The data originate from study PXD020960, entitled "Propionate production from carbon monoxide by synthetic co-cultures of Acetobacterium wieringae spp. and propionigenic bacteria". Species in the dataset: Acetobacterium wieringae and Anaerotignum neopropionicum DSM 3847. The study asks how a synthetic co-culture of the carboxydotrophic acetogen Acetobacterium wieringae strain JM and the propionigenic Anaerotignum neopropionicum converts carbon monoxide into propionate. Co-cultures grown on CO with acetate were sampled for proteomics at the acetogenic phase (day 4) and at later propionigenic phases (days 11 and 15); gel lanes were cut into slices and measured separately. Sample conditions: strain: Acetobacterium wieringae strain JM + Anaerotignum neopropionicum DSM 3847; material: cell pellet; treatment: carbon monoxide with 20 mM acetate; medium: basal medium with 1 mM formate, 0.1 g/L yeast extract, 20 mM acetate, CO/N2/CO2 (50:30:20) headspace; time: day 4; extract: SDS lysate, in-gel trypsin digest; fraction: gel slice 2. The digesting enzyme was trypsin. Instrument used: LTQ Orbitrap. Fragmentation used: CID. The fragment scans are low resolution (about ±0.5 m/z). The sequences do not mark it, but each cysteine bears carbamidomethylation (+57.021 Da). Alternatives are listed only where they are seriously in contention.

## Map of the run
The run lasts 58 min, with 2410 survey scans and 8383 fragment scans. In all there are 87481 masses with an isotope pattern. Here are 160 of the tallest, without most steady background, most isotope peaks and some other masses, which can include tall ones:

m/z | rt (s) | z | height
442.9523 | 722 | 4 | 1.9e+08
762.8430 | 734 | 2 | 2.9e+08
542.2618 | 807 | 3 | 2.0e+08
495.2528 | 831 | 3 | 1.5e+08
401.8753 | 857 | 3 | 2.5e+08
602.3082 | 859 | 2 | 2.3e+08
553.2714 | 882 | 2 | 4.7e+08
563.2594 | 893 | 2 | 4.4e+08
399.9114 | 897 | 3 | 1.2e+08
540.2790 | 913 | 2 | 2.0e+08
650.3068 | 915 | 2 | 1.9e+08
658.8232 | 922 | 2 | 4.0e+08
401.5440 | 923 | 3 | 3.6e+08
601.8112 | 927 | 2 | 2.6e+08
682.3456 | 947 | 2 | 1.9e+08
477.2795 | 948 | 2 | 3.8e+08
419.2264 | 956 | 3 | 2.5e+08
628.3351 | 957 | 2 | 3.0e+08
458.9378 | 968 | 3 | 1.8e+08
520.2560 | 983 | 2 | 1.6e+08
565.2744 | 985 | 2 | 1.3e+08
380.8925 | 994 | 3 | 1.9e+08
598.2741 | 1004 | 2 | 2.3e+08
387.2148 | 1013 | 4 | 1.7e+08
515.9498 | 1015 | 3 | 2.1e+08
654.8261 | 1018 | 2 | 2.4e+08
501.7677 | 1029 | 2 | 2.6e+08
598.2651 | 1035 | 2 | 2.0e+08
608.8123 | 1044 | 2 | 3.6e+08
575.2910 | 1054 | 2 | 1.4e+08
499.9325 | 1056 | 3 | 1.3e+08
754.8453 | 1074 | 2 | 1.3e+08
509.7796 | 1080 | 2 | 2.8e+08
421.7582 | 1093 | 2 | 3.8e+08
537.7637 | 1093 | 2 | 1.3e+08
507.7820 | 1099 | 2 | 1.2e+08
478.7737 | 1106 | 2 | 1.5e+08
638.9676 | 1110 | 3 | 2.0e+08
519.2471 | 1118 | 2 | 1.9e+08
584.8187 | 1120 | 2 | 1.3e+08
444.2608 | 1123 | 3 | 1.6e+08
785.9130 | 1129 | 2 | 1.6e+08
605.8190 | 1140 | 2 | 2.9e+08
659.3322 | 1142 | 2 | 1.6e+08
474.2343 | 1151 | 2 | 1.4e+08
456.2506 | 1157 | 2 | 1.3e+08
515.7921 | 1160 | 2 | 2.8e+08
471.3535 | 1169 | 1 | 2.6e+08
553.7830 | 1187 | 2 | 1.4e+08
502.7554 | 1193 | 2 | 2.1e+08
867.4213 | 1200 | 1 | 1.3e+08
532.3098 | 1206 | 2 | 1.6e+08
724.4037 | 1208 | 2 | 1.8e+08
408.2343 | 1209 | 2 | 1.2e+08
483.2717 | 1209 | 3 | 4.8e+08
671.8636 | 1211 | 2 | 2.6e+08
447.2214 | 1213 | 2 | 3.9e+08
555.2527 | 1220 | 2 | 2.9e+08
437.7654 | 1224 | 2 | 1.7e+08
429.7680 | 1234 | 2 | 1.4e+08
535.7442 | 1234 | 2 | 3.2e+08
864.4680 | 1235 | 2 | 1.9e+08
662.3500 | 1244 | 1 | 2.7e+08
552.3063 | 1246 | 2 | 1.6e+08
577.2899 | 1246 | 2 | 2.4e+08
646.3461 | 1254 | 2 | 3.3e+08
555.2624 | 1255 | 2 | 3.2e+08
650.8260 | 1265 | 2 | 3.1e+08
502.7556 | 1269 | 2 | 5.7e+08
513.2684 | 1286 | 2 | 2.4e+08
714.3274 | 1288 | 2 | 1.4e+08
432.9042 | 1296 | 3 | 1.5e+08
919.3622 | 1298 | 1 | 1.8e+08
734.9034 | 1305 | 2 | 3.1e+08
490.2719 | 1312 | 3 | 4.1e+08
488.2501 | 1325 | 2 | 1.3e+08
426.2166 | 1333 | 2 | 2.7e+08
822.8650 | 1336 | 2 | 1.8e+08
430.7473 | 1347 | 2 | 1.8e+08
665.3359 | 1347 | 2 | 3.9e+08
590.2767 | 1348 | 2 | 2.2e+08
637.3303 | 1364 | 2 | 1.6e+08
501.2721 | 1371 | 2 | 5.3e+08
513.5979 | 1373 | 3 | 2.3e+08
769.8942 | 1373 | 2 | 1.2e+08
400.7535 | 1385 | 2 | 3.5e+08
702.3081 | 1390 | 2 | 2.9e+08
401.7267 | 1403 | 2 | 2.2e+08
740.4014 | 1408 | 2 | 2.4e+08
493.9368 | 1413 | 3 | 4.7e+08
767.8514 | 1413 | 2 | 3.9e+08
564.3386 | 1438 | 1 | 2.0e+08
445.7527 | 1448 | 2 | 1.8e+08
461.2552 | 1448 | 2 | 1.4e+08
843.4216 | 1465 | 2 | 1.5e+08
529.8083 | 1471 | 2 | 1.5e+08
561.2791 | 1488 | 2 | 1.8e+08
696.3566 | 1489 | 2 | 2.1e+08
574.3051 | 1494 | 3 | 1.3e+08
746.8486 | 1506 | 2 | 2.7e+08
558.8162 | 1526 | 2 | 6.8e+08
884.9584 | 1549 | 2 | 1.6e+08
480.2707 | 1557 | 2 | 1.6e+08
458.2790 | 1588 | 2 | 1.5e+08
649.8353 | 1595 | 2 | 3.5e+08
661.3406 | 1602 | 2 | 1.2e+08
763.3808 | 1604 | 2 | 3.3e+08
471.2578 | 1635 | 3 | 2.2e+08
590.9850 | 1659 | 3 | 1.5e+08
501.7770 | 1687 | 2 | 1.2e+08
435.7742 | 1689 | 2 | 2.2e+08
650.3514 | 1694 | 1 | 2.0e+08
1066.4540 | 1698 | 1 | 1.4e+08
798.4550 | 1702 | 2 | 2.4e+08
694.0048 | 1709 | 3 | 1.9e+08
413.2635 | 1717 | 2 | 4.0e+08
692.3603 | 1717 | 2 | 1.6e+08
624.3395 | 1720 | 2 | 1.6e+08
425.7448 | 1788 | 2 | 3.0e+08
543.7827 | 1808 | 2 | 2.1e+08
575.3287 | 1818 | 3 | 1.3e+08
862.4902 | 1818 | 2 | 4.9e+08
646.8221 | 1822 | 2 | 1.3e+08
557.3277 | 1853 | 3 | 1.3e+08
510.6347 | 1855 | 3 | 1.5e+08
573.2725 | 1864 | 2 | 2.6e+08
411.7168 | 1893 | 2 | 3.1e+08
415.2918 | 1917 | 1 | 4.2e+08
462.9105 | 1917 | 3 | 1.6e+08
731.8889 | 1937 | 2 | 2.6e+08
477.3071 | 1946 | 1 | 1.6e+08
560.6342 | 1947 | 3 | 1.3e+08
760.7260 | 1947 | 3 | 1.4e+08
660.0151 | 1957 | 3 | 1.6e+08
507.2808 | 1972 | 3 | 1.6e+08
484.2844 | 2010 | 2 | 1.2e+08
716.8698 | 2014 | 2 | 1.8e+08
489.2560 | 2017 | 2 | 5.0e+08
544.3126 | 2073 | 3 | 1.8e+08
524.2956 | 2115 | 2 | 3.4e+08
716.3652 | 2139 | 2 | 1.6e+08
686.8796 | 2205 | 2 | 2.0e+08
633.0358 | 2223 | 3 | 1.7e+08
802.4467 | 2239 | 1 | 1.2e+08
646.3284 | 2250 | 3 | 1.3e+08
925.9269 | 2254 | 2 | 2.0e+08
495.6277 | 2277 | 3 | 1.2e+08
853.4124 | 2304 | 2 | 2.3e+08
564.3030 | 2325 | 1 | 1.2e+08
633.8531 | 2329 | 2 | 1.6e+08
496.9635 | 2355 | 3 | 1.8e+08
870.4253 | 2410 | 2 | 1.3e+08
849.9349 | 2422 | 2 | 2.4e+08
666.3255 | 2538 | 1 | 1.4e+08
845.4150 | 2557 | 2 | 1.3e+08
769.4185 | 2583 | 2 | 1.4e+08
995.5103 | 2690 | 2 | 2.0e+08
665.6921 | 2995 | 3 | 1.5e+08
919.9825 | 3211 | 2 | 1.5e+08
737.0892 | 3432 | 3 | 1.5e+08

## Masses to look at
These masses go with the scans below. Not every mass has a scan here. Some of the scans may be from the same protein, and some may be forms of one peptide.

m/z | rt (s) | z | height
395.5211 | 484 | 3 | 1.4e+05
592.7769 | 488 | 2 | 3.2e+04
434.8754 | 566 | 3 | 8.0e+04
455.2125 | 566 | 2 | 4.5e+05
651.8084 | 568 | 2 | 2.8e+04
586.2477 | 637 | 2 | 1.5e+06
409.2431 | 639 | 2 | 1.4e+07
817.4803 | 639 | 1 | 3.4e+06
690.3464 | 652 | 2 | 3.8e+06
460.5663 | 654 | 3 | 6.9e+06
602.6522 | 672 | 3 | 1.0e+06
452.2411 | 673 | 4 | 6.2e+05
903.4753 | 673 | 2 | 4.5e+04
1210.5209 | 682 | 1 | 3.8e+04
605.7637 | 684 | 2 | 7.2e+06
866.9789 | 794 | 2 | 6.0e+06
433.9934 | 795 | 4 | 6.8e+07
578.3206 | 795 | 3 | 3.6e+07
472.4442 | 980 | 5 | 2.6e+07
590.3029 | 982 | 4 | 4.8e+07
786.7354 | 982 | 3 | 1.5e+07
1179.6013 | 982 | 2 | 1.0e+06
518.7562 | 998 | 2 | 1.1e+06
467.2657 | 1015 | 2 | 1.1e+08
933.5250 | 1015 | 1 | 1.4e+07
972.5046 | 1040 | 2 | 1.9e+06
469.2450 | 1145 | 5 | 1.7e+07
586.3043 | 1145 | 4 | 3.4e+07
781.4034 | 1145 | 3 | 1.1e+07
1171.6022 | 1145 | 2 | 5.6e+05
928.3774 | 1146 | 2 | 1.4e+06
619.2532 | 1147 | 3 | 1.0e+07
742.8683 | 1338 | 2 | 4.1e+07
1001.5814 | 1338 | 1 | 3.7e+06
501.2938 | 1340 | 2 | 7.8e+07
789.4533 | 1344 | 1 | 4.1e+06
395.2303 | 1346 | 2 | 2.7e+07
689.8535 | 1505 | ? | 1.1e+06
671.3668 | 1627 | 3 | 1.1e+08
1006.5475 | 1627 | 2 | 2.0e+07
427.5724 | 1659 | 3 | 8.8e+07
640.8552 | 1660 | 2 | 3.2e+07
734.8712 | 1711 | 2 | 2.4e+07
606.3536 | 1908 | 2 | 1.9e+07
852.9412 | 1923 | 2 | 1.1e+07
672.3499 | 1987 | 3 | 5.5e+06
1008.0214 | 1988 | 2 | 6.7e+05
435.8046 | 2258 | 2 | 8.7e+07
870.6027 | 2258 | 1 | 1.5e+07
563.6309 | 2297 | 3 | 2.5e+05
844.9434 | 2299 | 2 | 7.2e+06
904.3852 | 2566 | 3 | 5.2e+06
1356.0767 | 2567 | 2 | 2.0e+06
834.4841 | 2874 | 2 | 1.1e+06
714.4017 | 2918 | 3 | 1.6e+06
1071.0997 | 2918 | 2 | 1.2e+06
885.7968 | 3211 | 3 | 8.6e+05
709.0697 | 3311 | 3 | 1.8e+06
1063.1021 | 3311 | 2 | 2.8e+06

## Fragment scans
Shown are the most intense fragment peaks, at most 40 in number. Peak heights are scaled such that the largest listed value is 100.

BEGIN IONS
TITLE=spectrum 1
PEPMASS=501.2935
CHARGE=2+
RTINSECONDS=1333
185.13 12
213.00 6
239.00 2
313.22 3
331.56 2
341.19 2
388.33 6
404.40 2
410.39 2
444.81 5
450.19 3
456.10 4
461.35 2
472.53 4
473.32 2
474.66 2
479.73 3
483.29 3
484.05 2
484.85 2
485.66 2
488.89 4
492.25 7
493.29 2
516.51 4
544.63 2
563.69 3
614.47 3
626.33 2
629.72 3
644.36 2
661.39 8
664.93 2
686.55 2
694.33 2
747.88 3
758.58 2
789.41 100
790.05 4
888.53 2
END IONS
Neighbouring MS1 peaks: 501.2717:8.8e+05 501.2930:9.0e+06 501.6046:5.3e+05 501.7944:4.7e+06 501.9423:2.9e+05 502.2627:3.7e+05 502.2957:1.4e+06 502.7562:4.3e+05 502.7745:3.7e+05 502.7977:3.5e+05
Suggested sequence: LVGACIGLAK [confident, 98%]
Marked peaks: 789.41 = y8, 185.13 = a2, 661.39 = y6, 388.33 = y4, 444.81 = y9 2+, 483.29 = b5-H2O, 614.47 = b6, 888.53 = y9

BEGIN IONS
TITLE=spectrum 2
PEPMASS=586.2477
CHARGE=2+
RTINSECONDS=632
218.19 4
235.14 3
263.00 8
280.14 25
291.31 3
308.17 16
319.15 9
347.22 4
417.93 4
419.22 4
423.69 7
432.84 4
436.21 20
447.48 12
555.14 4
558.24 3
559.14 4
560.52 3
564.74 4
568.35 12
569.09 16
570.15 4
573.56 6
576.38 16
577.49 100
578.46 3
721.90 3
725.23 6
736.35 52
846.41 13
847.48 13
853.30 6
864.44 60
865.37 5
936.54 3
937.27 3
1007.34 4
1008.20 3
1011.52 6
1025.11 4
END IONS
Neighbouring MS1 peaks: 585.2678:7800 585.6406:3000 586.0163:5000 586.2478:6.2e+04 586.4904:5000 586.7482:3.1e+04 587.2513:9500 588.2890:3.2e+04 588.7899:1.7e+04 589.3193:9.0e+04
Suggested sequence: CFQCEQTAK [confident, 99%]
Marked peaks: 577.49 = p-H2O 2+, 864.44 = y7, 736.35 = y6, 280.14 = a2, 436.21 = b3, 576.38 = y5, 308.17 = b2, 846.41 = y7-H2O, 447.48 = y4, 319.15 = y3, 853.30 = b6, 725.23 = b5, 1011.52 = y8, 865.37 = y7 isotope, 432.84 = y7 2+, 218.19 = y2, 419.22 = b3-NH3, 1007.34 = b8-H2O, 558.24 = y5-H2O, 937.27 = b7-NH3

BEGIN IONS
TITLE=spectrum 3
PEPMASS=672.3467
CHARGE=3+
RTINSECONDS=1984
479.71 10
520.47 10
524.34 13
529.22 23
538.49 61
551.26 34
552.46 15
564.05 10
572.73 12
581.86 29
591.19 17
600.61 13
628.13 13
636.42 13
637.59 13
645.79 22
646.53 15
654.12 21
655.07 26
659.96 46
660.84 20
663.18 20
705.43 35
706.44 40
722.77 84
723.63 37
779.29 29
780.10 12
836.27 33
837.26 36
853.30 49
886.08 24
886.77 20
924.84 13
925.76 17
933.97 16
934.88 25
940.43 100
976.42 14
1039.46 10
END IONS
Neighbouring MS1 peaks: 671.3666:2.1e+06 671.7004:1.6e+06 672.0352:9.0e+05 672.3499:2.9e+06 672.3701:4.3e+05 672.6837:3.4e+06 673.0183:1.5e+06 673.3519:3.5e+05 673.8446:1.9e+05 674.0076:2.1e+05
Suggested sequence: KALFTTVTNVSFDDESIK [probable, 90%]
Marked peaks: 940.43 = y8, 538.49 = b10 2+, 853.30 = y7, 706.44 = y6, 581.86 = b11 2+, 934.88 = b17 2+ or y17-H2O 2+, 591.19 = y5, 646.53 = b12-H2O 2+, 976.42 = b9, 628.13 = y11 2+, 1039.46 = y9, 520.47 = y9 2+

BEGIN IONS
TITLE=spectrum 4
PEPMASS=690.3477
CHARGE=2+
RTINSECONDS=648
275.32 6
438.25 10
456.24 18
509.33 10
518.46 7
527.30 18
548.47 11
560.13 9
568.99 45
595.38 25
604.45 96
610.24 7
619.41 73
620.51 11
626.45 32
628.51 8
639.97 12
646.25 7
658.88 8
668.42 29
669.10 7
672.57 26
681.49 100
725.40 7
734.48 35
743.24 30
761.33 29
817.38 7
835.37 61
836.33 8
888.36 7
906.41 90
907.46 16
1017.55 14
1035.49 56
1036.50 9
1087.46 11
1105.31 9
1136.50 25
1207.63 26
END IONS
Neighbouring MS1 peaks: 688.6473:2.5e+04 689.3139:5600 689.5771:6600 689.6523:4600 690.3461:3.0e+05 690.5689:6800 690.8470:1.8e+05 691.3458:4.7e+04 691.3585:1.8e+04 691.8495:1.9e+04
Suggested sequence: TAATEATDACIKK [confident, 99%]
Marked peaks: 681.49 = p-H2O 2+, 604.45 = y11 2+, 906.41 = y8, 619.41 = y5, 835.37 = y7, 1035.49 = y9, 568.99 = y10 2+, 734.48 = y6, 743.24 = b8-H2O, 761.33 = b8, 1207.63 = y11, 595.38 = y11-H2O 2+, 1136.50 = y10, 527.30 = b6-H2O, 456.24 = b5-H2O, 907.46 = y8 isotope, 1017.55 = y9-H2O, 639.97 = y12 2+, 548.47 = y4, 1087.46 = b11-H2O, 620.51 = y5 isotope, 509.33 = y9-H2O 2+, 1036.50 = y9 isotope, 1105.31 = b11, 836.33 = y7 isotope, 628.51 = b7-H2O, 888.36 = y8-H2O, 518.46 = y9 2+, 817.38 = y7-H2O, 646.25 = b7, 275.32 = y2

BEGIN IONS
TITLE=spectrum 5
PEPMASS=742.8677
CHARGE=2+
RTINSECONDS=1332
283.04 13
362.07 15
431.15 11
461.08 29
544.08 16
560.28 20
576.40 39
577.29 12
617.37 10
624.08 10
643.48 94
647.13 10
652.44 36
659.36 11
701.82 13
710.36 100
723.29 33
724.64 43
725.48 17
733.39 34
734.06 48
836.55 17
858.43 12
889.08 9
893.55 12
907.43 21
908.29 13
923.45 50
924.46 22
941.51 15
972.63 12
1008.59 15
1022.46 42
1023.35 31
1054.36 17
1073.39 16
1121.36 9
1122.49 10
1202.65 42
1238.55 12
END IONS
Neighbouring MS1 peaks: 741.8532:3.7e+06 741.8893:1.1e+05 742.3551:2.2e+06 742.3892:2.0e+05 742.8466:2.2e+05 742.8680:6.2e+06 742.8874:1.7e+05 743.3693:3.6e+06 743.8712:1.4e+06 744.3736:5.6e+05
Suggested sequence: VM[Oxidation]ALLDKANTETY [confident, 99%]
Marked peaks: 734.06 = p-H2O 2+, 1202.65 = b11, 652.44 = b12 2+, 1054.36 = y9, 1073.39 = b10, 544.08 = b5, 941.51 = y8, 283.04 = y2, 972.63 = b9, 1238.55 = y11, 858.43 = b8, 431.15 = b4, 659.36 = b6

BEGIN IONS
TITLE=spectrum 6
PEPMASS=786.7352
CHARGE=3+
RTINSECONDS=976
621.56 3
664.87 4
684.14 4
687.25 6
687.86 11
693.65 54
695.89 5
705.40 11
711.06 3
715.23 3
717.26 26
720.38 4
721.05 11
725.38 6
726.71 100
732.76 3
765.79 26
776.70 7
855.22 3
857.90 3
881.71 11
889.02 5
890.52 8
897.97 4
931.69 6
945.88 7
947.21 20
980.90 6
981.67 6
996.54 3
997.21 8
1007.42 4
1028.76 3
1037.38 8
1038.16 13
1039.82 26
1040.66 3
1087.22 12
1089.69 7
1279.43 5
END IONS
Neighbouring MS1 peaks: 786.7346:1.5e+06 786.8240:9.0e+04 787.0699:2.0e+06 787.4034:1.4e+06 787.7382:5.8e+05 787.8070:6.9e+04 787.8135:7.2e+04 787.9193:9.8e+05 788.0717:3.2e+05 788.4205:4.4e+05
Suggested sequence: GQVLAKPGSIKPHTHYM[Oxidation]SEVY [confident, 99%]
Marked peaks: 726.71 = b20 3+, 693.65 = b19 3+, 1039.82 = b19 2+, 1087.22 = y19 2+, 881.71 = y15 2+, 1037.38 = y18 2+, 776.70 = b15 2+, 980.90 = y17 2+, 931.69 = b17 2+, 1279.43 = y10, 857.90 = b16 2+

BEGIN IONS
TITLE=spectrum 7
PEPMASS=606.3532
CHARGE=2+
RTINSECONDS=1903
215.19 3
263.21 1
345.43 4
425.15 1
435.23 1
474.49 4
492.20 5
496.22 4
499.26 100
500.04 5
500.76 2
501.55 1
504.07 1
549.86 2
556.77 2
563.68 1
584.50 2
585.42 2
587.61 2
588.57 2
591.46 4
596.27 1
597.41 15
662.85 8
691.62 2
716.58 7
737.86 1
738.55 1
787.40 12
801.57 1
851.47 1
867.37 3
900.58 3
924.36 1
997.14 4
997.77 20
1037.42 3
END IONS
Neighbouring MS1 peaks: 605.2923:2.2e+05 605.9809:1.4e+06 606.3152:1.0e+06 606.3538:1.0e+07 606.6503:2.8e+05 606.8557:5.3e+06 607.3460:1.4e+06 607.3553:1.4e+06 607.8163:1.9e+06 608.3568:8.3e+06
Suggested sequence: ITPIAIEEGLR [confident, 99%]
Marked peaks: 499.26 = y9 2+, 997.77 = y9, 597.41 = p-H2O 2+, 787.40 = y7, 716.58 = y6, 474.49 = y4, 345.43 = y3, 496.22 = b5, 591.46 = b6-H2O, 1037.42 = b10, 867.37 = b8, 900.58 = y8, 215.19 = b2, 549.86 = y10 2+

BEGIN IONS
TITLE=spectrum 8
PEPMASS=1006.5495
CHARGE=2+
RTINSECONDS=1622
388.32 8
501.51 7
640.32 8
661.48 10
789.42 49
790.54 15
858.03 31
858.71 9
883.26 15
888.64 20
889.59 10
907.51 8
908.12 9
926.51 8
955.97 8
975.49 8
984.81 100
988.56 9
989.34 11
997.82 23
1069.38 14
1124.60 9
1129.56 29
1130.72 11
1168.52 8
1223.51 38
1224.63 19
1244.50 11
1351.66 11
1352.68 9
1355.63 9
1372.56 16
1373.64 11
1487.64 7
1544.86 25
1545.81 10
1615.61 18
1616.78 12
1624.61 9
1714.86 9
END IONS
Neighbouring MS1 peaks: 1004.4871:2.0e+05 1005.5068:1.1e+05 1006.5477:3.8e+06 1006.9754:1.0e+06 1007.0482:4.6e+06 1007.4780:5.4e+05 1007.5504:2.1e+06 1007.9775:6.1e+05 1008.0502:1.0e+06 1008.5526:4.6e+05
Compared with scan 1, the neutral mass is about 1010.51 Da heavier. Shared peaks include scan 1's y4, y6, y8 and y9. Shifted by that mass: that scan's b6 to 1624.61 (b16 here).
Suggested sequence: TPVVAGDQDKLVGACIGLAK [confident, 99%]
Marked peaks: 789.42 = y8, 1223.51 = b12, 858.03 = y17 2+, 1129.56 = y11, 1544.86 = y15, 888.64 = y9, 1224.63 = b12 isotope, 1615.61 = y16, 1372.56 = y13, 883.26 = b9, 790.54 = y8 isotope, 1616.78 = y16 isotope, 1130.72 = y11 isotope, 1351.66 = b14, 1373.64 = y13 isotope, 1244.50 = y12, 661.48 = y6, 1545.81 = y15 isotope, 889.59 = y9 isotope, 1124.60 = b11, 1714.86 = y17, 1352.68 = b14 isotope, 1624.61 = b16, 1355.63 = y13-NH3, 640.32 = b7, 955.97 = y19 2+, 388.32 = y4, 907.51 = y18 2+, 1487.64 = y14

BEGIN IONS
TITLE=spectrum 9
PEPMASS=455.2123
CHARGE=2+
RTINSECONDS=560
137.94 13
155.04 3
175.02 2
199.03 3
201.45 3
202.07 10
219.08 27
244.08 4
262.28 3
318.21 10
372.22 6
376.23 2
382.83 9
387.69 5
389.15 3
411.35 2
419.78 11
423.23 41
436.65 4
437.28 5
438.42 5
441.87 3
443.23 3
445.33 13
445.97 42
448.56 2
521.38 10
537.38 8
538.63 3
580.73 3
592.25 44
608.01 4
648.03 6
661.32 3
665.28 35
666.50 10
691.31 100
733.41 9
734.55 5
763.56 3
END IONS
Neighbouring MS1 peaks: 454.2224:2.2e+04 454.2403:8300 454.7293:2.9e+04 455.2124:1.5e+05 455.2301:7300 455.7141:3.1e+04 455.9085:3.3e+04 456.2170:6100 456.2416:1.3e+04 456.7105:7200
Suggested sequence: AM[Oxidation]VACVDK [confident, 99%]
Marked peaks: 691.31 = y6, 592.25 = y5, 445.97 = p-H2O 2+, 219.08 = b2, 419.78 = y7 2+, 318.21 = b3, 202.07 = b2-NH3, 521.38 = y4, 244.08 = y2-H2O, 262.28 = y2, 389.15 = b4

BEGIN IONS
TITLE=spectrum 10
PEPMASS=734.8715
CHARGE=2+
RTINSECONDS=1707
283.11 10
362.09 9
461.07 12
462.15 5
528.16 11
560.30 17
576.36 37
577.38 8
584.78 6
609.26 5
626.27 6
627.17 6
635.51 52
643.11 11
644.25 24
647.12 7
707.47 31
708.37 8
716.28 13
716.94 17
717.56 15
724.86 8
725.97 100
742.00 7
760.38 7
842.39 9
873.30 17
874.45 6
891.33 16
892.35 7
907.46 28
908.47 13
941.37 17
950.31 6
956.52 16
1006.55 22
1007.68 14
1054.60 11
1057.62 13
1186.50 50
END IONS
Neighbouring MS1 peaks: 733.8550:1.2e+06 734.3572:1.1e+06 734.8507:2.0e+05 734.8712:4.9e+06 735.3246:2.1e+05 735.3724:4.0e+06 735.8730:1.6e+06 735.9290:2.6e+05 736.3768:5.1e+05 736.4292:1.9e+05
Against scan 5, the neutral mass is about 15.99 Da lighter. Shared peaks include that scan's y2, y8 and y9. Moved by the same mass: scan 5's b5 to 528.16, b6 to 643.11, b8 to 842.39, b9 to 956.52, b10 to 1057.62.
Suggested sequence: VMALLDKANTETY [confident, 99%]
Marked peaks: 725.97 = p-H2O 2+, 635.51 = b12-H2O 2+, 1186.50 = b11, 941.37 = y8, 956.52 = b9, 1057.62 = b10, 528.16 = b5, 1054.60 = y9, 643.11 = b6, 283.11 = y2, 842.39 = b8, 626.27 = b6-NH3, 609.26 = y5-H2O

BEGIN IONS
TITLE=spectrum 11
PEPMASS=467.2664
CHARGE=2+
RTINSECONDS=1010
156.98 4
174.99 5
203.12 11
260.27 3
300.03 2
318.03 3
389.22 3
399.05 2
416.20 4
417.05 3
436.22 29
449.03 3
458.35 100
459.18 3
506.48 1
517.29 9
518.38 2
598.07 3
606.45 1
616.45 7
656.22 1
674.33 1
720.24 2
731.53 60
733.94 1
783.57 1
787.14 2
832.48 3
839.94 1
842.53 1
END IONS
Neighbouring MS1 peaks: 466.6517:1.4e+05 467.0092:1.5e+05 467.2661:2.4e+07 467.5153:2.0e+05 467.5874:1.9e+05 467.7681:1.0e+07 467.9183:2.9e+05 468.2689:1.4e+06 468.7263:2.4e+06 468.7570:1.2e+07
Suggested sequence: TTDVTGVIK [confident, 99%]
Marked peaks: 458.35 = p-H2O 2+, 731.53 = y7, 203.12 = b2, 517.29 = y5, 616.45 = y6, 174.99 = a2, 416.20 = y4, 832.48 = y8, 260.27 = y2, 318.03 = b3, 389.22 = a4, 674.33 = b7

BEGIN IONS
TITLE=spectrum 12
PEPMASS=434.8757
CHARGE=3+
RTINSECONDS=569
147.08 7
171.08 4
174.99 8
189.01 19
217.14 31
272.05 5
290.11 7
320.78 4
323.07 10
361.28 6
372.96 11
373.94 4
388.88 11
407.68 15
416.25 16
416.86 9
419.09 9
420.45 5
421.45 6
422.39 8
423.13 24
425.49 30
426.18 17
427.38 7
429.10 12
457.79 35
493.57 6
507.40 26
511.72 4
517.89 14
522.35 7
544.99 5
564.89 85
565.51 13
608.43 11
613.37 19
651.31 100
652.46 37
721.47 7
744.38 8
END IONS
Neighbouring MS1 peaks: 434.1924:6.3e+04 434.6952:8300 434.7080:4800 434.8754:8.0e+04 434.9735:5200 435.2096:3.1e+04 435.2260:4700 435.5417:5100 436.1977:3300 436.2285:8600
Suggested sequence: SSDVAVCGHTAAK [confident, 99%]
Marked peaks: 564.89 = y11 2+, 457.79 = y9 2+, 507.40 = y10 2+, 429.10 = p-H2O 3+, 608.43 = y12 2+, 372.96 = y7 2+, 388.88 = b8 2+ or b4, 174.99 = b2, 744.38 = y7, 422.39 = y8 2+, 290.11 = b3

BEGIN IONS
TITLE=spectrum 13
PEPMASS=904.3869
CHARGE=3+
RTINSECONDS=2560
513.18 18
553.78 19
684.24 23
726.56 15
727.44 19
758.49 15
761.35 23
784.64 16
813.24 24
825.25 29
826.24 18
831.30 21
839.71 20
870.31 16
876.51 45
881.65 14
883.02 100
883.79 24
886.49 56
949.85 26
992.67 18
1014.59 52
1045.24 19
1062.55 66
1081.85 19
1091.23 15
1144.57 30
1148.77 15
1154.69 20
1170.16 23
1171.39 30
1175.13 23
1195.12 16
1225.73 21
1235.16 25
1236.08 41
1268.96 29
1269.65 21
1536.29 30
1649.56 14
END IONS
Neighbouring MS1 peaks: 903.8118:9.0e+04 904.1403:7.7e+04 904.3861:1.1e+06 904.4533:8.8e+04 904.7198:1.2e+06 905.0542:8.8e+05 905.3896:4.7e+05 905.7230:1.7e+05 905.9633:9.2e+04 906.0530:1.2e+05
Suggested sequence: ADLDPTAEDYDMAQLWDDNEDIR [probable, 90%]
Marked peaks: 1062.55 = y8, 1014.59 = y16 2+, 876.51 = y7, 1268.96 = b22 2+, 825.25 = b15 2+, 949.85 = y15 2+, 813.24 = b8, 684.24 = b7, 761.35 = y6, 1148.77 = y19 2+, 1649.56 = b15

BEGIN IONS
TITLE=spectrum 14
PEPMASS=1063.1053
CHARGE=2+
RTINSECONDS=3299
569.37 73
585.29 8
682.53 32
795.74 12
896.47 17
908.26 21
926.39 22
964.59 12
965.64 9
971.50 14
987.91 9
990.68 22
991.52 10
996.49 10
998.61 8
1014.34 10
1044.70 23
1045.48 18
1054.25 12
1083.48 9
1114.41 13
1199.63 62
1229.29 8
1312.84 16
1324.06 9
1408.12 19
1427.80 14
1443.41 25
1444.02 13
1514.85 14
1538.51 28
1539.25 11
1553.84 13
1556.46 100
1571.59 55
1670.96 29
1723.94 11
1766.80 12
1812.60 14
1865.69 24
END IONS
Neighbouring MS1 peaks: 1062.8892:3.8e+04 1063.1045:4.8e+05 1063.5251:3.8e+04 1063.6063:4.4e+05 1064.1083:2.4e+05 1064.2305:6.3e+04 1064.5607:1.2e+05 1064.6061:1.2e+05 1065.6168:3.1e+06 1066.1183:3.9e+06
Suggested sequence: QALAAVGSDLGMDTLLPLVLK [confident, 99%]
Marked peaks: 1556.46 = b16, 569.37 = y5, 1199.63 = y11, 1571.59 = y15, 682.53 = y6, 1670.96 = y16, 1443.41 = b15, 1865.69 = b19, 926.39 = b10, 896.47 = y8, 1312.84 = y12, 1427.80 = y13, 1514.85 = y14, 1553.84 = y15-H2O, 1114.41 = b12, 795.74 = y7, 1766.80 = b18, 1054.25 = p-H2O 2+, 1723.94 = y17-H2O, 1229.29 = b13

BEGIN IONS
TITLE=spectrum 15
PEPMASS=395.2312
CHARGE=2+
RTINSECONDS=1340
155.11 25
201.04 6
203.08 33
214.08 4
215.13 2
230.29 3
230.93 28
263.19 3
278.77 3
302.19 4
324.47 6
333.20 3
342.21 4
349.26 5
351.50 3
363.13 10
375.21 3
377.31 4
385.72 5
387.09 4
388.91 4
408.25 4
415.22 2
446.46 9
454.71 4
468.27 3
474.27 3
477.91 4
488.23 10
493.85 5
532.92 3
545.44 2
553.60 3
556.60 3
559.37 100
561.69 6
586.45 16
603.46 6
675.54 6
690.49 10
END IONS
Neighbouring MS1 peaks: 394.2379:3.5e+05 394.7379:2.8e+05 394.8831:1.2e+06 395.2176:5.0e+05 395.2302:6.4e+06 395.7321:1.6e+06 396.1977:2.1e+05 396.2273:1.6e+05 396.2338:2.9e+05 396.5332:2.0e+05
Suggested sequence: VMALLDK [probable, 95%]
Marked peaks: 559.37 = y5, 203.08 = a2, 230.93 = b2, 690.49 = y6, 488.23 = y4, 302.19 = b3, 375.21 = y3, 415.22 = b4

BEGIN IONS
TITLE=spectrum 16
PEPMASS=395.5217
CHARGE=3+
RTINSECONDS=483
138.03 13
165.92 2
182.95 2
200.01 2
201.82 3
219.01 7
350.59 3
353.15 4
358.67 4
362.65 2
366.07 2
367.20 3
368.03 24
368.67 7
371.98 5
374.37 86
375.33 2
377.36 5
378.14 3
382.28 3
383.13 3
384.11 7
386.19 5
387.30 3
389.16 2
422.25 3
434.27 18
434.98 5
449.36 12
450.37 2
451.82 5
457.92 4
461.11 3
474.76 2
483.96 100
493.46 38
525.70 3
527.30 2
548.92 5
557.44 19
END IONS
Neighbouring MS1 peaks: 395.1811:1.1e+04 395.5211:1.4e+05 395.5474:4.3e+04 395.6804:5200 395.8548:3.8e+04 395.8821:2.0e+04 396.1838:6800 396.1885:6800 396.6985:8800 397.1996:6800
Against scan 9, the neutral mass is about 275.13 Da heavier. Shared peaks include scan 9's b2 and b4. Moved by the same mass, divided by the ion's charge: scan 9's y7 2+ to 557.44 (y9 2+ here).
Suggested sequence: AM[Oxidation]VACVDKM[Oxidation]K [confident, 99%]
Marked peaks: 483.96 = y8 2+, 557.44 = y9 2+, 434.27 = y7 2+, 219.01 = b2, 422.25 = y3, 389.16 = b4

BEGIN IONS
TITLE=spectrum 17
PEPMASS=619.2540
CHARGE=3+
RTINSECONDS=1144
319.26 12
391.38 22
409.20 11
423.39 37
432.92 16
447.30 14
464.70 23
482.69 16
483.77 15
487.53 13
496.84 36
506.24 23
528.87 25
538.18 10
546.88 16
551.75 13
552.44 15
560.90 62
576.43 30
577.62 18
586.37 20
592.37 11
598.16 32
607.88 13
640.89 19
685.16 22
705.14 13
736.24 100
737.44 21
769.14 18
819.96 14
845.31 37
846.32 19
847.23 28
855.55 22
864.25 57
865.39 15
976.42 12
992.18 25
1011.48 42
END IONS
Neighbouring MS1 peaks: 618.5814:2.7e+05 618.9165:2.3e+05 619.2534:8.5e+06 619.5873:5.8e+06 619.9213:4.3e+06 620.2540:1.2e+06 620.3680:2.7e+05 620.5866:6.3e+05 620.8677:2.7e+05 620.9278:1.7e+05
Compared with scan 2, the neutral mass is about 684.26 Da heavier. Recurring here: that scan's y3, y4, y5, y6, y7, y7 2+ and y8. Shifted by that mass: scan 2's b2 to 992.18 (b7 here).
Suggested sequence: M[Oxidation]KDM[Oxidation]FCFQCEQTAK [confident, 99%]
Marked peaks: 736.24 = y6, 560.90 = b8 2+, 864.25 = y7, 1011.48 = y8, 423.39 = b6 2+, 845.31 = b6, 496.84 = b7 2+, 576.43 = y5, 992.18 = b7, 506.24 = y8 2+, 855.55 = b13 2+, 685.16 = b5, 737.44 = y6 isotope, 586.37 = y9 2+, 846.32 = b6 isotope, 640.89 = b9 2+, 769.14 = b11 2+, 432.92 = y7 2+, 865.39 = y7 isotope, 819.96 = b12 2+, 447.30 = y4, 705.14 = b10 2+, 551.75 = b8-H2O 2+, 319.26 = y3, 538.18 = b4

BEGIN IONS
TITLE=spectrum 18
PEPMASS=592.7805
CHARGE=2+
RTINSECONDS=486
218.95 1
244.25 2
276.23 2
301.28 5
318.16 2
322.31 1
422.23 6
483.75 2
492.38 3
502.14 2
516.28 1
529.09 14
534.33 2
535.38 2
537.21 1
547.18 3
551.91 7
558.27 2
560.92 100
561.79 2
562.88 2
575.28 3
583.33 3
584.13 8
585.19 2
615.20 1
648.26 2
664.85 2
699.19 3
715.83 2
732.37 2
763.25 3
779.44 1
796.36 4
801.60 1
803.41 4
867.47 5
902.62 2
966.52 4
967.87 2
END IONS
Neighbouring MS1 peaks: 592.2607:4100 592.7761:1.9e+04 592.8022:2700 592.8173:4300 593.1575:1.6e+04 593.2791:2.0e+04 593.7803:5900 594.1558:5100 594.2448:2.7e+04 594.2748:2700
Against scan 9, this peptide measures about 275.14 Da heavier. Moved by the same mass: that scan's y2 to 537.21 (y4 here), y4 to 796.36 (y6 here), y5 to 867.47 (y7 here), y6 to 966.52 (y8 here).
Suggested sequence: AM[Oxidation]VACVDKM[Oxidation]K [probable, 90%]
Marked peaks: 422.23 = y3, 867.47 = y7, 966.52 = y8, 796.36 = y6, 763.25 = b7, 483.75 = y8 2+, 648.26 = b6, 276.23 = y2-H2O, 537.21 = y4

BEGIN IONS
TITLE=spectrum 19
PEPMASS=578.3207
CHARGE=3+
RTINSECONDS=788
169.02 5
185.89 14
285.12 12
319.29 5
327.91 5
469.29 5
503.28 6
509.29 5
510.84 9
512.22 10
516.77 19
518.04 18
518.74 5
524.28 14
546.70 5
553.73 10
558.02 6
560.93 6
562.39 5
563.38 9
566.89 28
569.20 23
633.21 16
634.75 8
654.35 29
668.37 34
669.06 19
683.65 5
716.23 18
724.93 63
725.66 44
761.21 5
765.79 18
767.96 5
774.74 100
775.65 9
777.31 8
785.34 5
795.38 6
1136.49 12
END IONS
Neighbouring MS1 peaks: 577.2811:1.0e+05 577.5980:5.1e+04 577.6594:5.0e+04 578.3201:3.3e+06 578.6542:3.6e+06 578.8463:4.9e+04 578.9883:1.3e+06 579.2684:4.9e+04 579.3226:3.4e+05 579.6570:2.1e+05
Compared with scan 6, the neutral mass is about 625.24 Da lighter. Shifted by that mass, divided by the ion's charge: that scan's b20 3+ to 518.04 (b15 3+ here), y10 to 654.35 (y5 here), y17 2+ to 668.37 (y12 2+ here), y18 2+ to 724.93 (y13 2+ here), y19 2+ to 774.74 (y14 2+ here).
Suggested sequence: GQVLAKPGSIKPHTHY [probable, 90%]
Marked peaks: 774.74 = y14 2+, 724.93 = y13 2+, 668.37 = y12 2+, 654.35 = y5, 569.20 = y10 2+ or a6, 516.77 = y14 3+, 765.79 = y14-H2O 2+ or y14-NH3 2+, 518.04 = b15 3+, 633.21 = y11 2+, 185.89 = b2, 285.12 = b3, 1136.49 = y10, 169.02 = b2-NH3, 319.29 = y2, 469.29 = b5

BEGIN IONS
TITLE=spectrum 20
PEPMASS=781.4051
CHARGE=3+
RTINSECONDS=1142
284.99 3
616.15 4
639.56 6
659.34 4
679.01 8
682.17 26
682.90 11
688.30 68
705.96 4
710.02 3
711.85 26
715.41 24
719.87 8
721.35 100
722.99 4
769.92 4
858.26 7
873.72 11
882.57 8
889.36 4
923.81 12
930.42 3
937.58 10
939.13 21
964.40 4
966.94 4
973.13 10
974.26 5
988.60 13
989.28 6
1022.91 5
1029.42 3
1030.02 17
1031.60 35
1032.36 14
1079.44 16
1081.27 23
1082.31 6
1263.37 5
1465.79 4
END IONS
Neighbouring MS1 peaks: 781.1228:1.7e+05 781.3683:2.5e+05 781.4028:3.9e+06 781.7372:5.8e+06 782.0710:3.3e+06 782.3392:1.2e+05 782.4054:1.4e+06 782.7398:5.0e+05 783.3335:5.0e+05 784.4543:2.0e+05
Against scan 6, the neutral mass is about 15.99 Da lighter. Recurring here: scan 6's b16 2+. Moved by the same mass, divided by the ion's charge: scan 6's b17 2+ to 923.81, b19 2+ to 1031.60, b19 3+ to 688.30, b20 3+ to 721.35, y10 to 1263.37.
Suggested sequence: GQVLAKPGSIKPHTHYMSEVY [confident, 99%]
Marked peaks: 721.35 = b20 3+, 688.30 = b19 3+, 1031.60 = b19 2+, 682.17 = b19-H2O 3+, 715.41 = b20-H2O 3+ or b20-NH3 3+, 1081.27 = b20 2+, 1030.02 = y18 2+, 1079.44 = y19 2+ or b11, 923.81 = b17 2+, 873.72 = y15 2+, 973.13 = y17 2+, 937.58 = y16 2+, 719.87 = y19 3+, 858.26 = b16 2+, 1263.37 = y10, 966.94 = b18 2+, 616.15 = b17 3+, 284.99 = b3, 1029.42 = y8

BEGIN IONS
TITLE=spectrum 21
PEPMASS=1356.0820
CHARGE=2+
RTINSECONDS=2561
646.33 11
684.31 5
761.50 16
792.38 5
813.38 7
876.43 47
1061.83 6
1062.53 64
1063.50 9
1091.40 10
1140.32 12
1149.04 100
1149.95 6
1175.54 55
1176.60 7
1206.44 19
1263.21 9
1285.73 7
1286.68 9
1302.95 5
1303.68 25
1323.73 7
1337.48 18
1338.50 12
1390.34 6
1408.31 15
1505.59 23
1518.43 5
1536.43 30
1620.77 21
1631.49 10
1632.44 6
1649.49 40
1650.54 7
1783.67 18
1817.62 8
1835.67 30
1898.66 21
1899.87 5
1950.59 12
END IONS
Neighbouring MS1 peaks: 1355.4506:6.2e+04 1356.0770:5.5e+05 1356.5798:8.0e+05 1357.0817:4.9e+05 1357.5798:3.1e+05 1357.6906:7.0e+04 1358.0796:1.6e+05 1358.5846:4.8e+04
The same neutral mass as scan 13, in a different charge state and at about the same time. Recurring here: that scan's b7, b8, b15, y6, y7, y8 and y19 2+.
Suggested sequence: ADLDPTAEDYDMAQLWDDNEDIR [confident, 99%]
Marked peaks: 1149.04 = y19 2+, 1062.53 = y8, 1175.54 = y9, 876.43 = y7, 1649.49 = b15, 1536.43 = b14, 1835.67 = b16, 1303.68 = y10, 1505.59 = y12, 1620.77 = y13, 1898.66 = y15, 1206.44 = b11, 1783.67 = y14, 1337.48 = b12, 761.50 = y6, 1408.31 = b13, 1950.59 = b17, 1338.50 = b12 isotope, 646.33 = y5, 1091.40 = b10, 1631.49 = b15-H2O, 1286.68 = y10-NH3, 1263.21 = y21 2+, 1817.62 = b16-H2O, 1650.54 = b15 isotope, 1176.60 = y9 isotope, 1285.73 = y10-H2O, 813.38 = b8, 1390.34 = b13-H2O, 1632.44 = b15-H2O isotope, 684.31 = b7, 1518.43 = b14-H2O

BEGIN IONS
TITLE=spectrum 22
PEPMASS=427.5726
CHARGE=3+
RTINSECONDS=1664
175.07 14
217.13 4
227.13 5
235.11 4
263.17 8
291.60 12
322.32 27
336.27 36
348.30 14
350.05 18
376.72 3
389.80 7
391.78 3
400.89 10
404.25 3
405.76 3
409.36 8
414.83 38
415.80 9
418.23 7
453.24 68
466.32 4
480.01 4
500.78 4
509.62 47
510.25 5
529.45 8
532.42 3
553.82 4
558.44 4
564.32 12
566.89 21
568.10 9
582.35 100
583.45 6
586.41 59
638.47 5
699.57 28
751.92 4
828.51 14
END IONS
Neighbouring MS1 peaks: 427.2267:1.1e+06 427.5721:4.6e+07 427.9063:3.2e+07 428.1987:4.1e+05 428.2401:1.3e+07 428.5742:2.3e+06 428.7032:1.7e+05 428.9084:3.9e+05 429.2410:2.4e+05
Suggested sequence: KTVVTGIEMFR [confident, 99%]
Marked peaks: 582.35 = y4, 453.24 = y3, 586.41 = b6, 414.83 = b8 2+, 699.57 = b7, 322.32 = y2, 350.05 = b7 2+, 828.51 = b8, 175.07 = y1, 348.30 = y5 2+, 291.60 = y4 2+, 564.32 = y4-H2O, 529.45 = b5, 583.45 = y4 isotope, 553.82 = b10 2+, 405.76 = b8-H2O 2+, 376.72 = y6 2+

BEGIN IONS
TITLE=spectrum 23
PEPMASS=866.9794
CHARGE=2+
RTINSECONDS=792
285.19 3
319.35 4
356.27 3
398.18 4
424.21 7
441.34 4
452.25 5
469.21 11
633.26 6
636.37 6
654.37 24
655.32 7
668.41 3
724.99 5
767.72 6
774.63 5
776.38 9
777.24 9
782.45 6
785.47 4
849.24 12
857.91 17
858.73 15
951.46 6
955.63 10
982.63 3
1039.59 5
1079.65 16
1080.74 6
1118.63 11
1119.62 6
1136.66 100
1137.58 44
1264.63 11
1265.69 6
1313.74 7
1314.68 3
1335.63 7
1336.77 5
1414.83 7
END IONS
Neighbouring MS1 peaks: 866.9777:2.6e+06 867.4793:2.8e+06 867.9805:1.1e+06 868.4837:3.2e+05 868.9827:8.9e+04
The same neutral mass as scan 19, at another charge and at about the same time. Shared peaks include that scan's b3, b5, y2, y5, y10, y12 2+, y13 2+ and y14 2+.
Suggested sequence: GQVLAKPGSIKPHTHY [confident, 99%]
Marked peaks: 1136.66 = y10, 1137.58 = y10 isotope, 654.37 = y5, 857.91 = p-H2O 2+, 1079.65 = b11, 469.21 = b5, 1118.63 = y10-H2O, 1264.63 = y11, 776.38 = b15 2+, 655.32 = y5 isotope, 1313.74 = b13, 1414.83 = b14, 1335.63 = y12, 782.45 = y6, 1265.69 = y11 isotope, 951.46 = b10, 636.37 = y5-H2O, 1080.74 = b11 isotope, 774.63 = y14 2+, 1336.77 = y12 isotope, 452.25 = b5-NH3, 724.99 = y13 2+, 1039.59 = y9, 441.34 = a5, 398.18 = b4, 319.35 = y2, 1314.68 = b13 isotope, 982.63 = y8, 285.19 = b3, 668.41 = y12 2+

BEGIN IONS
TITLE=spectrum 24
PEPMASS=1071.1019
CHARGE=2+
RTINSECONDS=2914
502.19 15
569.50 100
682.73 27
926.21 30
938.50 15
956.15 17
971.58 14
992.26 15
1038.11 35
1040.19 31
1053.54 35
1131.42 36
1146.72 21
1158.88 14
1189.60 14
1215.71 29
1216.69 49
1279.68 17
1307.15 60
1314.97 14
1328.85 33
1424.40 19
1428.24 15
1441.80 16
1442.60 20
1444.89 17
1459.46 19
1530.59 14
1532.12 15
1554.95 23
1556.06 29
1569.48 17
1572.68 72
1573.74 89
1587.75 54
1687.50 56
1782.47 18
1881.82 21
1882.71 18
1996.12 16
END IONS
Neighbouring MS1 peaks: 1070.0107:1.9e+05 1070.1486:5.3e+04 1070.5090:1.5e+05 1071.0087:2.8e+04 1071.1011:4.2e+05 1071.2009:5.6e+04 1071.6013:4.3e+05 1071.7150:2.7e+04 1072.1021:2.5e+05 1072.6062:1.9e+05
Against scan 14, this peptide measures about 15.99 Da heavier. The peaks in common include that scan's b10 and y5. Moved by the same mass: that scan's b15 to 1459.46, b16 to 1572.68, b19 to 1881.82, y11 to 1215.71, y12 to 1328.85.
Suggested sequence: QALAAVGSDLGM[Oxidation]DTLLPLVLK [confident, 99%]
Marked peaks: 569.50 = y5, 1572.68 = b16, 1587.75 = y15, 1328.85 = y12, 926.21 = b10, 1215.71 = y11, 1881.82 = b19, 1442.60 = b15-NH3, 1459.46 = b15, 1882.71 = b19 isotope, 1996.12 = y20-NH3, 1530.59 = y14, 971.58 = y19 2+

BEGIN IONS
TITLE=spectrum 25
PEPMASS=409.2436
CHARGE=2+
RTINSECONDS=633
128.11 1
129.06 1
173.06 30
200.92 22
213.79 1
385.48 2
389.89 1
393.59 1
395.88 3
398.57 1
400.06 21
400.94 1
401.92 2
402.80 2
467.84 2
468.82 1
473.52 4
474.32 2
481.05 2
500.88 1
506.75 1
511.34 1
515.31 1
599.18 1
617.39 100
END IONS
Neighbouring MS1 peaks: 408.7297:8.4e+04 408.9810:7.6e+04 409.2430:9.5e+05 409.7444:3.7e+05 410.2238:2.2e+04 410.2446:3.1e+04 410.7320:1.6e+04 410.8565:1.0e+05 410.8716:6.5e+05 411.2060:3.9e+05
Suggested sequence: TVGSGVVAK [confident, 98%]
Marked peaks: 617.39 = y7, 173.06 = a2, 200.92 = b2, 400.06 = p-H2O 2+

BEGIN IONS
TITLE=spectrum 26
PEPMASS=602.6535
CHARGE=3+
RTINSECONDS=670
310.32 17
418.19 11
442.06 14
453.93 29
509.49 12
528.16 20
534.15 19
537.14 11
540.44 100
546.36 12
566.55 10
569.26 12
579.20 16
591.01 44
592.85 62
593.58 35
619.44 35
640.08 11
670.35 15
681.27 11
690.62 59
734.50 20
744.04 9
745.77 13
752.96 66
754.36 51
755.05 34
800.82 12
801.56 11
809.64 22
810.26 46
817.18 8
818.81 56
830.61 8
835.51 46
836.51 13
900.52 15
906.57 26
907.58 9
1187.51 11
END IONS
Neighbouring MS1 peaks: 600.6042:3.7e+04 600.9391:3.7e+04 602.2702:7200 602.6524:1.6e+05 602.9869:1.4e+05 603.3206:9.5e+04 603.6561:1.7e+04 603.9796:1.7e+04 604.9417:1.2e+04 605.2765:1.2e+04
Relative to scan 4, this peptide measures about 426.26 Da heavier. The peaks in common include scan 4's y5, y6, y7, y8, y10 2+ and y12 2+. Moved by the same mass: that scan's b8 to 1187.51 (b12 here).
Suggested sequence: AVQKTAATEATDACIKK [confident, 99%]
Marked peaks: 690.62 = y13 2+, 818.81 = y15 2+, 754.36 = y14 2+, 835.51 = y7, 619.44 = y5, 453.93 = y8 2+, 906.57 = y8, 809.64 = y15-H2O 2+, 734.50 = y6, 310.32 = y5 2+, 579.20 = y16 3+, 900.52 = b9, 670.35 = b7, 836.51 = y7 isotope, 569.26 = y10 2+, 509.49 = y9-H2O 2+, 546.36 = y15 3+, 537.14 = b11 2+, 1187.51 = b12, 418.19 = y7 2+, 640.08 = y12 2+, 907.58 = y8 isotope, 830.61 = b16 2+

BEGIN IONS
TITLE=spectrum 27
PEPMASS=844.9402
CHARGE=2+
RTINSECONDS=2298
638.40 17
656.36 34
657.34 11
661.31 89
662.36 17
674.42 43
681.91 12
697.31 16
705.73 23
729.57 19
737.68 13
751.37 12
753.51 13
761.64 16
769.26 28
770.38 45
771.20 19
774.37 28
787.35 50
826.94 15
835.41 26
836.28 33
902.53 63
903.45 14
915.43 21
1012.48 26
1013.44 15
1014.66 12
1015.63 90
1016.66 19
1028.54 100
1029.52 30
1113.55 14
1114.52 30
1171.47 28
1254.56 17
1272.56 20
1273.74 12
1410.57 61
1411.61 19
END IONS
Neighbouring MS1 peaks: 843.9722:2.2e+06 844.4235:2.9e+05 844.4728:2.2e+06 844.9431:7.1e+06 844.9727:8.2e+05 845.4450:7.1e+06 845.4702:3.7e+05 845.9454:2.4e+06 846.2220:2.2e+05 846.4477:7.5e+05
Against scan 11, this peptide measures about 755.35 Da heavier. Shared peaks include that scan's b7. Moved by the same mass: that scan's y2 to 1015.63 (y9 here), y4 to 1171.47 (y11 here), y5 to 1272.56 (y12 here).
Suggested sequence: TTDVTGVIKLPEGVEM [confident, 99%]
Marked peaks: 1028.54 = b10, 1015.63 = y9, 661.31 = y6, 902.53 = y8, 1410.57 = b14, 787.35 = b8, 770.38 = b15 2+, 674.42 = b7, 656.36 = b7-H2O or b13 2+, 836.28 = p-H2O 2+, 1029.52 = b10 isotope, 1114.52 = y10, 774.37 = y7, 769.26 = b8-H2O, 1171.47 = y11, 915.43 = b9, 1272.56 = y12, 1411.61 = b14 isotope, 1016.66 = y9 isotope, 1254.56 = b12, 662.36 = y6 isotope, 903.45 = y8 isotope, 1273.74 = y12 isotope

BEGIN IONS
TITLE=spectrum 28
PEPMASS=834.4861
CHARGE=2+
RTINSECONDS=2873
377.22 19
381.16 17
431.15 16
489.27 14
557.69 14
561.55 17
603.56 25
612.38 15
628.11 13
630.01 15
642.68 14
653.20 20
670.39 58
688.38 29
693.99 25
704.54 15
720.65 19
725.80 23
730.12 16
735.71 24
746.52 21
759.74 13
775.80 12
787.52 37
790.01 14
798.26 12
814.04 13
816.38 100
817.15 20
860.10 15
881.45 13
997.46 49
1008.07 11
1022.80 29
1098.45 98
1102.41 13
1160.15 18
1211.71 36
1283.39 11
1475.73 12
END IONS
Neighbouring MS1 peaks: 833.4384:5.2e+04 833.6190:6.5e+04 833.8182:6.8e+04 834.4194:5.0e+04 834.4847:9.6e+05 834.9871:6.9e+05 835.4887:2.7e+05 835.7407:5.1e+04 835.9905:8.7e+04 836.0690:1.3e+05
Suggested sequence: EITLITPIAIEEGLR [likely, 80%]; something else [unlikely, 20%]
Marked peaks: 1098.45 = y10, 997.46 = y9, 787.52 = y7, 1211.71 = y11, 603.56 = y5, 653.20 = b6-H2O, 704.54 = y13-H2O 2+, 881.45 = b8, 1475.73 = b14-H2O

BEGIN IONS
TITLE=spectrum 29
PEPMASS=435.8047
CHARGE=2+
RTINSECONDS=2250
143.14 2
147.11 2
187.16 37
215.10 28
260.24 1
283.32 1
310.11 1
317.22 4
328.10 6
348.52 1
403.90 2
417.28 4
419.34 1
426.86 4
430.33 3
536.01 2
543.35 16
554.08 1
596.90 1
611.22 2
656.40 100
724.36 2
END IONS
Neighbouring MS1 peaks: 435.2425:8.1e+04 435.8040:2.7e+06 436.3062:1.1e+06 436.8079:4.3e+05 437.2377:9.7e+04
Suggested sequence: TLILLGIK [confident, 99%]
Marked peaks: 656.40 = y6, 187.16 = a2, 215.10 = b2, 543.35 = y5, 328.10 = b3, 317.22 = y3, 426.86 = p-H2O 2+, 430.33 = y4, 611.22 = b6, 147.11 = y1

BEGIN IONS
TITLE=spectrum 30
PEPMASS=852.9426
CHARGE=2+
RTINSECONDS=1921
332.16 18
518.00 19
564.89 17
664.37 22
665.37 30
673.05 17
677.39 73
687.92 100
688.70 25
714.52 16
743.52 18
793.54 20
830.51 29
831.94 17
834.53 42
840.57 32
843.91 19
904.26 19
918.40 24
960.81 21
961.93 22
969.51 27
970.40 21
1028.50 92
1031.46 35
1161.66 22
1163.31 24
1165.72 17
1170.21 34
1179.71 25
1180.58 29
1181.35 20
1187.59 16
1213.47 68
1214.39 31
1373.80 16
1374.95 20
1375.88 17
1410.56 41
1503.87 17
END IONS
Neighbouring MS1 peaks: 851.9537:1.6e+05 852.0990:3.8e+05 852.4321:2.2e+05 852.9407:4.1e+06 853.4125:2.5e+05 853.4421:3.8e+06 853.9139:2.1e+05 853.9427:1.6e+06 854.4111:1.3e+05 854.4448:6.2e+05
Compared with scan 27, the neutral mass is about 16.00 Da heavier. The peaks in common include scan 27's b10. Shifted by that mass: that scan's y6 to 677.39, y8 to 918.40, y9 to 1031.46, y11 to 1187.59.
Suggested sequence: TTDVTGVIKLPEGVEM[Oxidation] [possible, 60%]; something else [possible, 40%]
Marked peaks: 1028.50 = b10, 677.39 = y6, 1031.46 = y9, 918.40 = y8, 793.54 = y15-H2O 2+, 843.91 = p-H2O 2+, 1187.59 = y11

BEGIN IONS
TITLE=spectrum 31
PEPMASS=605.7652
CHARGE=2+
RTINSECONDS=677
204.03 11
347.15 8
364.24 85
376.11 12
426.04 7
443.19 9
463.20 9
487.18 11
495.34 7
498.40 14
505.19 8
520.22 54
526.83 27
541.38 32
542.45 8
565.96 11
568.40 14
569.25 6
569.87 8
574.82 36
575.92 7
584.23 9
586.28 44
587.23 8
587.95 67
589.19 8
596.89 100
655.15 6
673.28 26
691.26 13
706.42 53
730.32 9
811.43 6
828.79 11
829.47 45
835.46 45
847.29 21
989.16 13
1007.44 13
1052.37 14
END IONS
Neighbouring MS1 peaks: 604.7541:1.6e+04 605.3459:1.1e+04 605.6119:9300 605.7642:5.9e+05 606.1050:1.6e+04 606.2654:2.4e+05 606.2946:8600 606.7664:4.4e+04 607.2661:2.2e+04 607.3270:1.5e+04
Suggested sequence: GTGCEVSGVCGK [confident, 99%]
Marked peaks: 596.89 = p-H2O 2+, 364.24 = y3, 520.22 = y5, 706.42 = y7, 835.46 = y8, 829.47 = b9-H2O, 586.28 = b6-H2O, 526.83 = y10 2+, 673.28 = b7-H2O, 847.29 = b9, 1052.37 = y10, 498.40 = y9 2+, 568.40 = y11-H2O 2+, 1007.44 = b10, 691.26 = b7, 376.11 = b4, 487.18 = b5-H2O, 204.03 = y2, 730.32 = b8-H2O, 463.20 = y4, 347.15 = y3-NH3, 587.23 = b6-H2O isotope, 505.19 = b5

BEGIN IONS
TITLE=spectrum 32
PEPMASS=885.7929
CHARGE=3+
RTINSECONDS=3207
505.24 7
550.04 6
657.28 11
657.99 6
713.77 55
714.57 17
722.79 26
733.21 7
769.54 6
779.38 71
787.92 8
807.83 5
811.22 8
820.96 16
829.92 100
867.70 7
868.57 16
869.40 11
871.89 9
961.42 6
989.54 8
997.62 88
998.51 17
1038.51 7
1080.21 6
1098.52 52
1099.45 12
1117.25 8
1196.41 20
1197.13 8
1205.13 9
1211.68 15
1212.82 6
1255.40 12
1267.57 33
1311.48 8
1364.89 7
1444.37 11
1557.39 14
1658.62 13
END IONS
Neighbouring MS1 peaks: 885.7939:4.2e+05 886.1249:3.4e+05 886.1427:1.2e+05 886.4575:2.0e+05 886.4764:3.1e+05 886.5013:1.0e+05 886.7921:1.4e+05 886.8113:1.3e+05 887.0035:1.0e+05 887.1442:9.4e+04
Suggested sequence: VM[Oxidation]PGDNVQMEITLITPIAIEEGLR [likely, 65%]; VMPGDNVQM[Oxidation]EITLITPIAIEEGLR [unlikely, 25%]
Same sequence; the site is what is uncertain.
Marked peaks under the best match: 829.92 = b15 2+, 997.62 = y9, 779.38 = b14 2+, 713.77 = y13 2+ or b13-H2O 2+, 1098.52 = y10, 722.79 = b13 2+, 1196.41 = y22-H2O 2+ or y22-NH3 2+, 998.51 = y9 isotope, 820.96 = b15-H2O 2+, 1211.68 = y11, 1557.39 = b14, 1658.62 = b15, 1099.45 = y10 isotope, 1444.37 = b13, 657.28 = b12-H2O 2+, 1205.13 = y22 2+, 1117.25 = b10, 961.42 = b18-H2O 2+, 1212.82 = y11 isotope

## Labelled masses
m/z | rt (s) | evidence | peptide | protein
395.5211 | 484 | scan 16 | AM[Oxidation]VACVDKM[Oxidation]K | hcp
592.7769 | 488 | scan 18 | AM[Oxidation]VACVDKM[Oxidation]K | hcp
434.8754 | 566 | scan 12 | SSDVAVCGHTAAK | pduD
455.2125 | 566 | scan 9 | AM[Oxidation]VACVDK | hcp
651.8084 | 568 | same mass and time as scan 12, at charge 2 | SSDVAVCGHTAAK | pduD
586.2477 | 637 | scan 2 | CFQCEQTAK | hcp
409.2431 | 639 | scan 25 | TVGSGVVAK | Elongation factor Tu (A0A1F2PCN9)
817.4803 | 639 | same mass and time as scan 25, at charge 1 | TVGSGVVAK | Elongation factor Tu (A0A1F2PCN9)
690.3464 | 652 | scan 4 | TAATEATDACIKK | hcp
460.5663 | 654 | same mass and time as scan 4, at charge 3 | TAATEATDACIKK | hcp
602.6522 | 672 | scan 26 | AVQKTAATEATDACIKK | hcp
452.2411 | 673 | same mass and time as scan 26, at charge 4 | AVQKTAATEATDACIKK | hcp
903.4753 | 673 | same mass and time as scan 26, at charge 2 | AVQKTAATEATDACIKK | hcp
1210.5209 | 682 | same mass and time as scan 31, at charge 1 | GTGCEVSGVCGK | hcp
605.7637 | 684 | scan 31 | GTGCEVSGVCGK | hcp
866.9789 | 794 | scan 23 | GQVLAKPGSIKPHTHY | Elongation factor Tu (A0A1F2PCN9)
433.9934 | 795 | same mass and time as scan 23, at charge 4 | GQVLAKPGSIKPHTHY | Elongation factor Tu (A0A1F2PCN9)
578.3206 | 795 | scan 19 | GQVLAKPGSIKPHTHY | Elongation factor Tu (A0A1F2PCN9)
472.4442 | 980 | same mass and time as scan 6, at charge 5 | GQVLAKPGSIKPHTHYM[Oxidation]SEVY | Elongation factor Tu (A0A1F2PCN9)
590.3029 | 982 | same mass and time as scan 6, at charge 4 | GQVLAKPGSIKPHTHYM[Oxidation]SEVY | Elongation factor Tu (A0A1F2PCN9)
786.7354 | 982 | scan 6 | GQVLAKPGSIKPHTHYM[Oxidation]SEVY | Elongation factor Tu (A0A1F2PCN9)
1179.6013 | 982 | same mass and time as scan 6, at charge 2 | GQVLAKPGSIKPHTHYM[Oxidation]SEVY | Elongation factor Tu (A0A1F2PCN9)
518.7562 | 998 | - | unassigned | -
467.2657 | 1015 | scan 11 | TTDVTGVIK | Elongation factor Tu (A0A1F2PCN9)
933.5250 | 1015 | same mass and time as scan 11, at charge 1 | TTDVTGVIK | Elongation factor Tu (A0A1F2PCN9)
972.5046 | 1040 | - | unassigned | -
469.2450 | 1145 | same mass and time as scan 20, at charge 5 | GQVLAKPGSIKPHTHYMSEVY | Elongation factor Tu (A0A1F2PCN9)
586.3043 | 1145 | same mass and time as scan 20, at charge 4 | GQVLAKPGSIKPHTHYMSEVY | Elongation factor Tu (A0A1F2PCN9)
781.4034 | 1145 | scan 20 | GQVLAKPGSIKPHTHYMSEVY | Elongation factor Tu (A0A1F2PCN9)
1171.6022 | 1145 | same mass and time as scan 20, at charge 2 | GQVLAKPGSIKPHTHYMSEVY | Elongation factor Tu (A0A1F2PCN9)
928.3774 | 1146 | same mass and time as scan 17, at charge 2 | M[Oxidation]KDM[Oxidation]FCFQCEQTAK | hcp
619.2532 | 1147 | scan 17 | M[Oxidation]KDM[Oxidation]FCFQCEQTAK | hcp
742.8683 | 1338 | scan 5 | VM[Oxidation]ALLDKANTETY | hcp
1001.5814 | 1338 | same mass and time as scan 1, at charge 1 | LVGACIGLAK | hcp
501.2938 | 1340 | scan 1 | LVGACIGLAK | hcp
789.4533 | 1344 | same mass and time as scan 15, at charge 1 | VMALLDK | hcp
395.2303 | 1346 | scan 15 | VMALLDK | hcp
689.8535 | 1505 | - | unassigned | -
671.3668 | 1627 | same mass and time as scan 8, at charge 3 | TPVVAGDQDKLVGACIGLAK | hcp
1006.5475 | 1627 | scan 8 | TPVVAGDQDKLVGACIGLAK | hcp
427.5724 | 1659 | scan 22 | KTVVTGIEMFR | Elongation factor Tu (A0A1F2PCN9)
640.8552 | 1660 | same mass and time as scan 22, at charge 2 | KTVVTGIEMFR | Elongation factor Tu (A0A1F2PCN9)
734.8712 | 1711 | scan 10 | VMALLDKANTETY | hcp
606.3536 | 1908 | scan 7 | ITPIAIEEGLR | Elongation factor Tu (A0A1F2PCN9)
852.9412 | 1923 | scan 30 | TTDVTGVIKLPEGVEM[Oxidation] (uncertain) | Elongation factor Tu (A0A1F2PCN9), if the peptide is right
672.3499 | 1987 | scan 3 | KALFTTVTNVSFDDESIK | hcp
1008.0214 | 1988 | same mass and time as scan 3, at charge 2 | KALFTTVTNVSFDDESIK | hcp
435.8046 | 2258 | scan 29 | TLILLGIK | hcp
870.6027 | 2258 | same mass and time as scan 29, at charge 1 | TLILLGIK | hcp
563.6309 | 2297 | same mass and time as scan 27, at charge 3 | TTDVTGVIKLPEGVEM | Elongation factor Tu (A0A1F2PCN9)
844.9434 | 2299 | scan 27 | TTDVTGVIKLPEGVEM | Elongation factor Tu (A0A1F2PCN9)
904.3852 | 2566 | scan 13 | ADLDPTAEDYDMAQLWDDNEDIR | hcp
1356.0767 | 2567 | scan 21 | ADLDPTAEDYDMAQLWDDNEDIR | hcp
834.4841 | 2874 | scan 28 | EITLITPIAIEEGLR (uncertain) | Elongation factor Tu (A0A1F2PCN9), if the peptide is right
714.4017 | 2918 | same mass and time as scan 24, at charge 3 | QALAAVGSDLGM[Oxidation]DTLLPLVLK | hcp
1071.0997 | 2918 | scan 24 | QALAAVGSDLGM[Oxidation]DTLLPLVLK | hcp
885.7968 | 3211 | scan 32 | VM[Oxidation]PGDNVQMEITLITPIAIEEGLR (site uncertain) | Elongation factor Tu (A0A1F2PCN9)
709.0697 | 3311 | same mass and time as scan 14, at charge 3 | QALAAVGSDLGMDTLLPLVLK | hcp
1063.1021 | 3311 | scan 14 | QALAAVGSDLGMDTLLPLVLK | hcp

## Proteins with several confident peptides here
- Scans 1, 2, 3, 4, 5, 8, 9, 10, 13, 14, 15, 16, 17, 18, 21, 24, 26, 29 and 31: 15 peptides of Hydroxylamine reductase (hcp, A0A5D0WW18). These scans cover residues 1-113, 117-124, 149-169 and 177-189 of its 520 residues.
- Scans 6, 7, 11, 19, 20, 22, 23, 25, 27 and 32: 8 peptides of Elongation factor Tu (tufA_2, A0A1F2PCN9). These scans cover residues 255-265, 292-312, 337-376 and 385-393 of its 397 residues. Scans 28 and 30 may belong here too.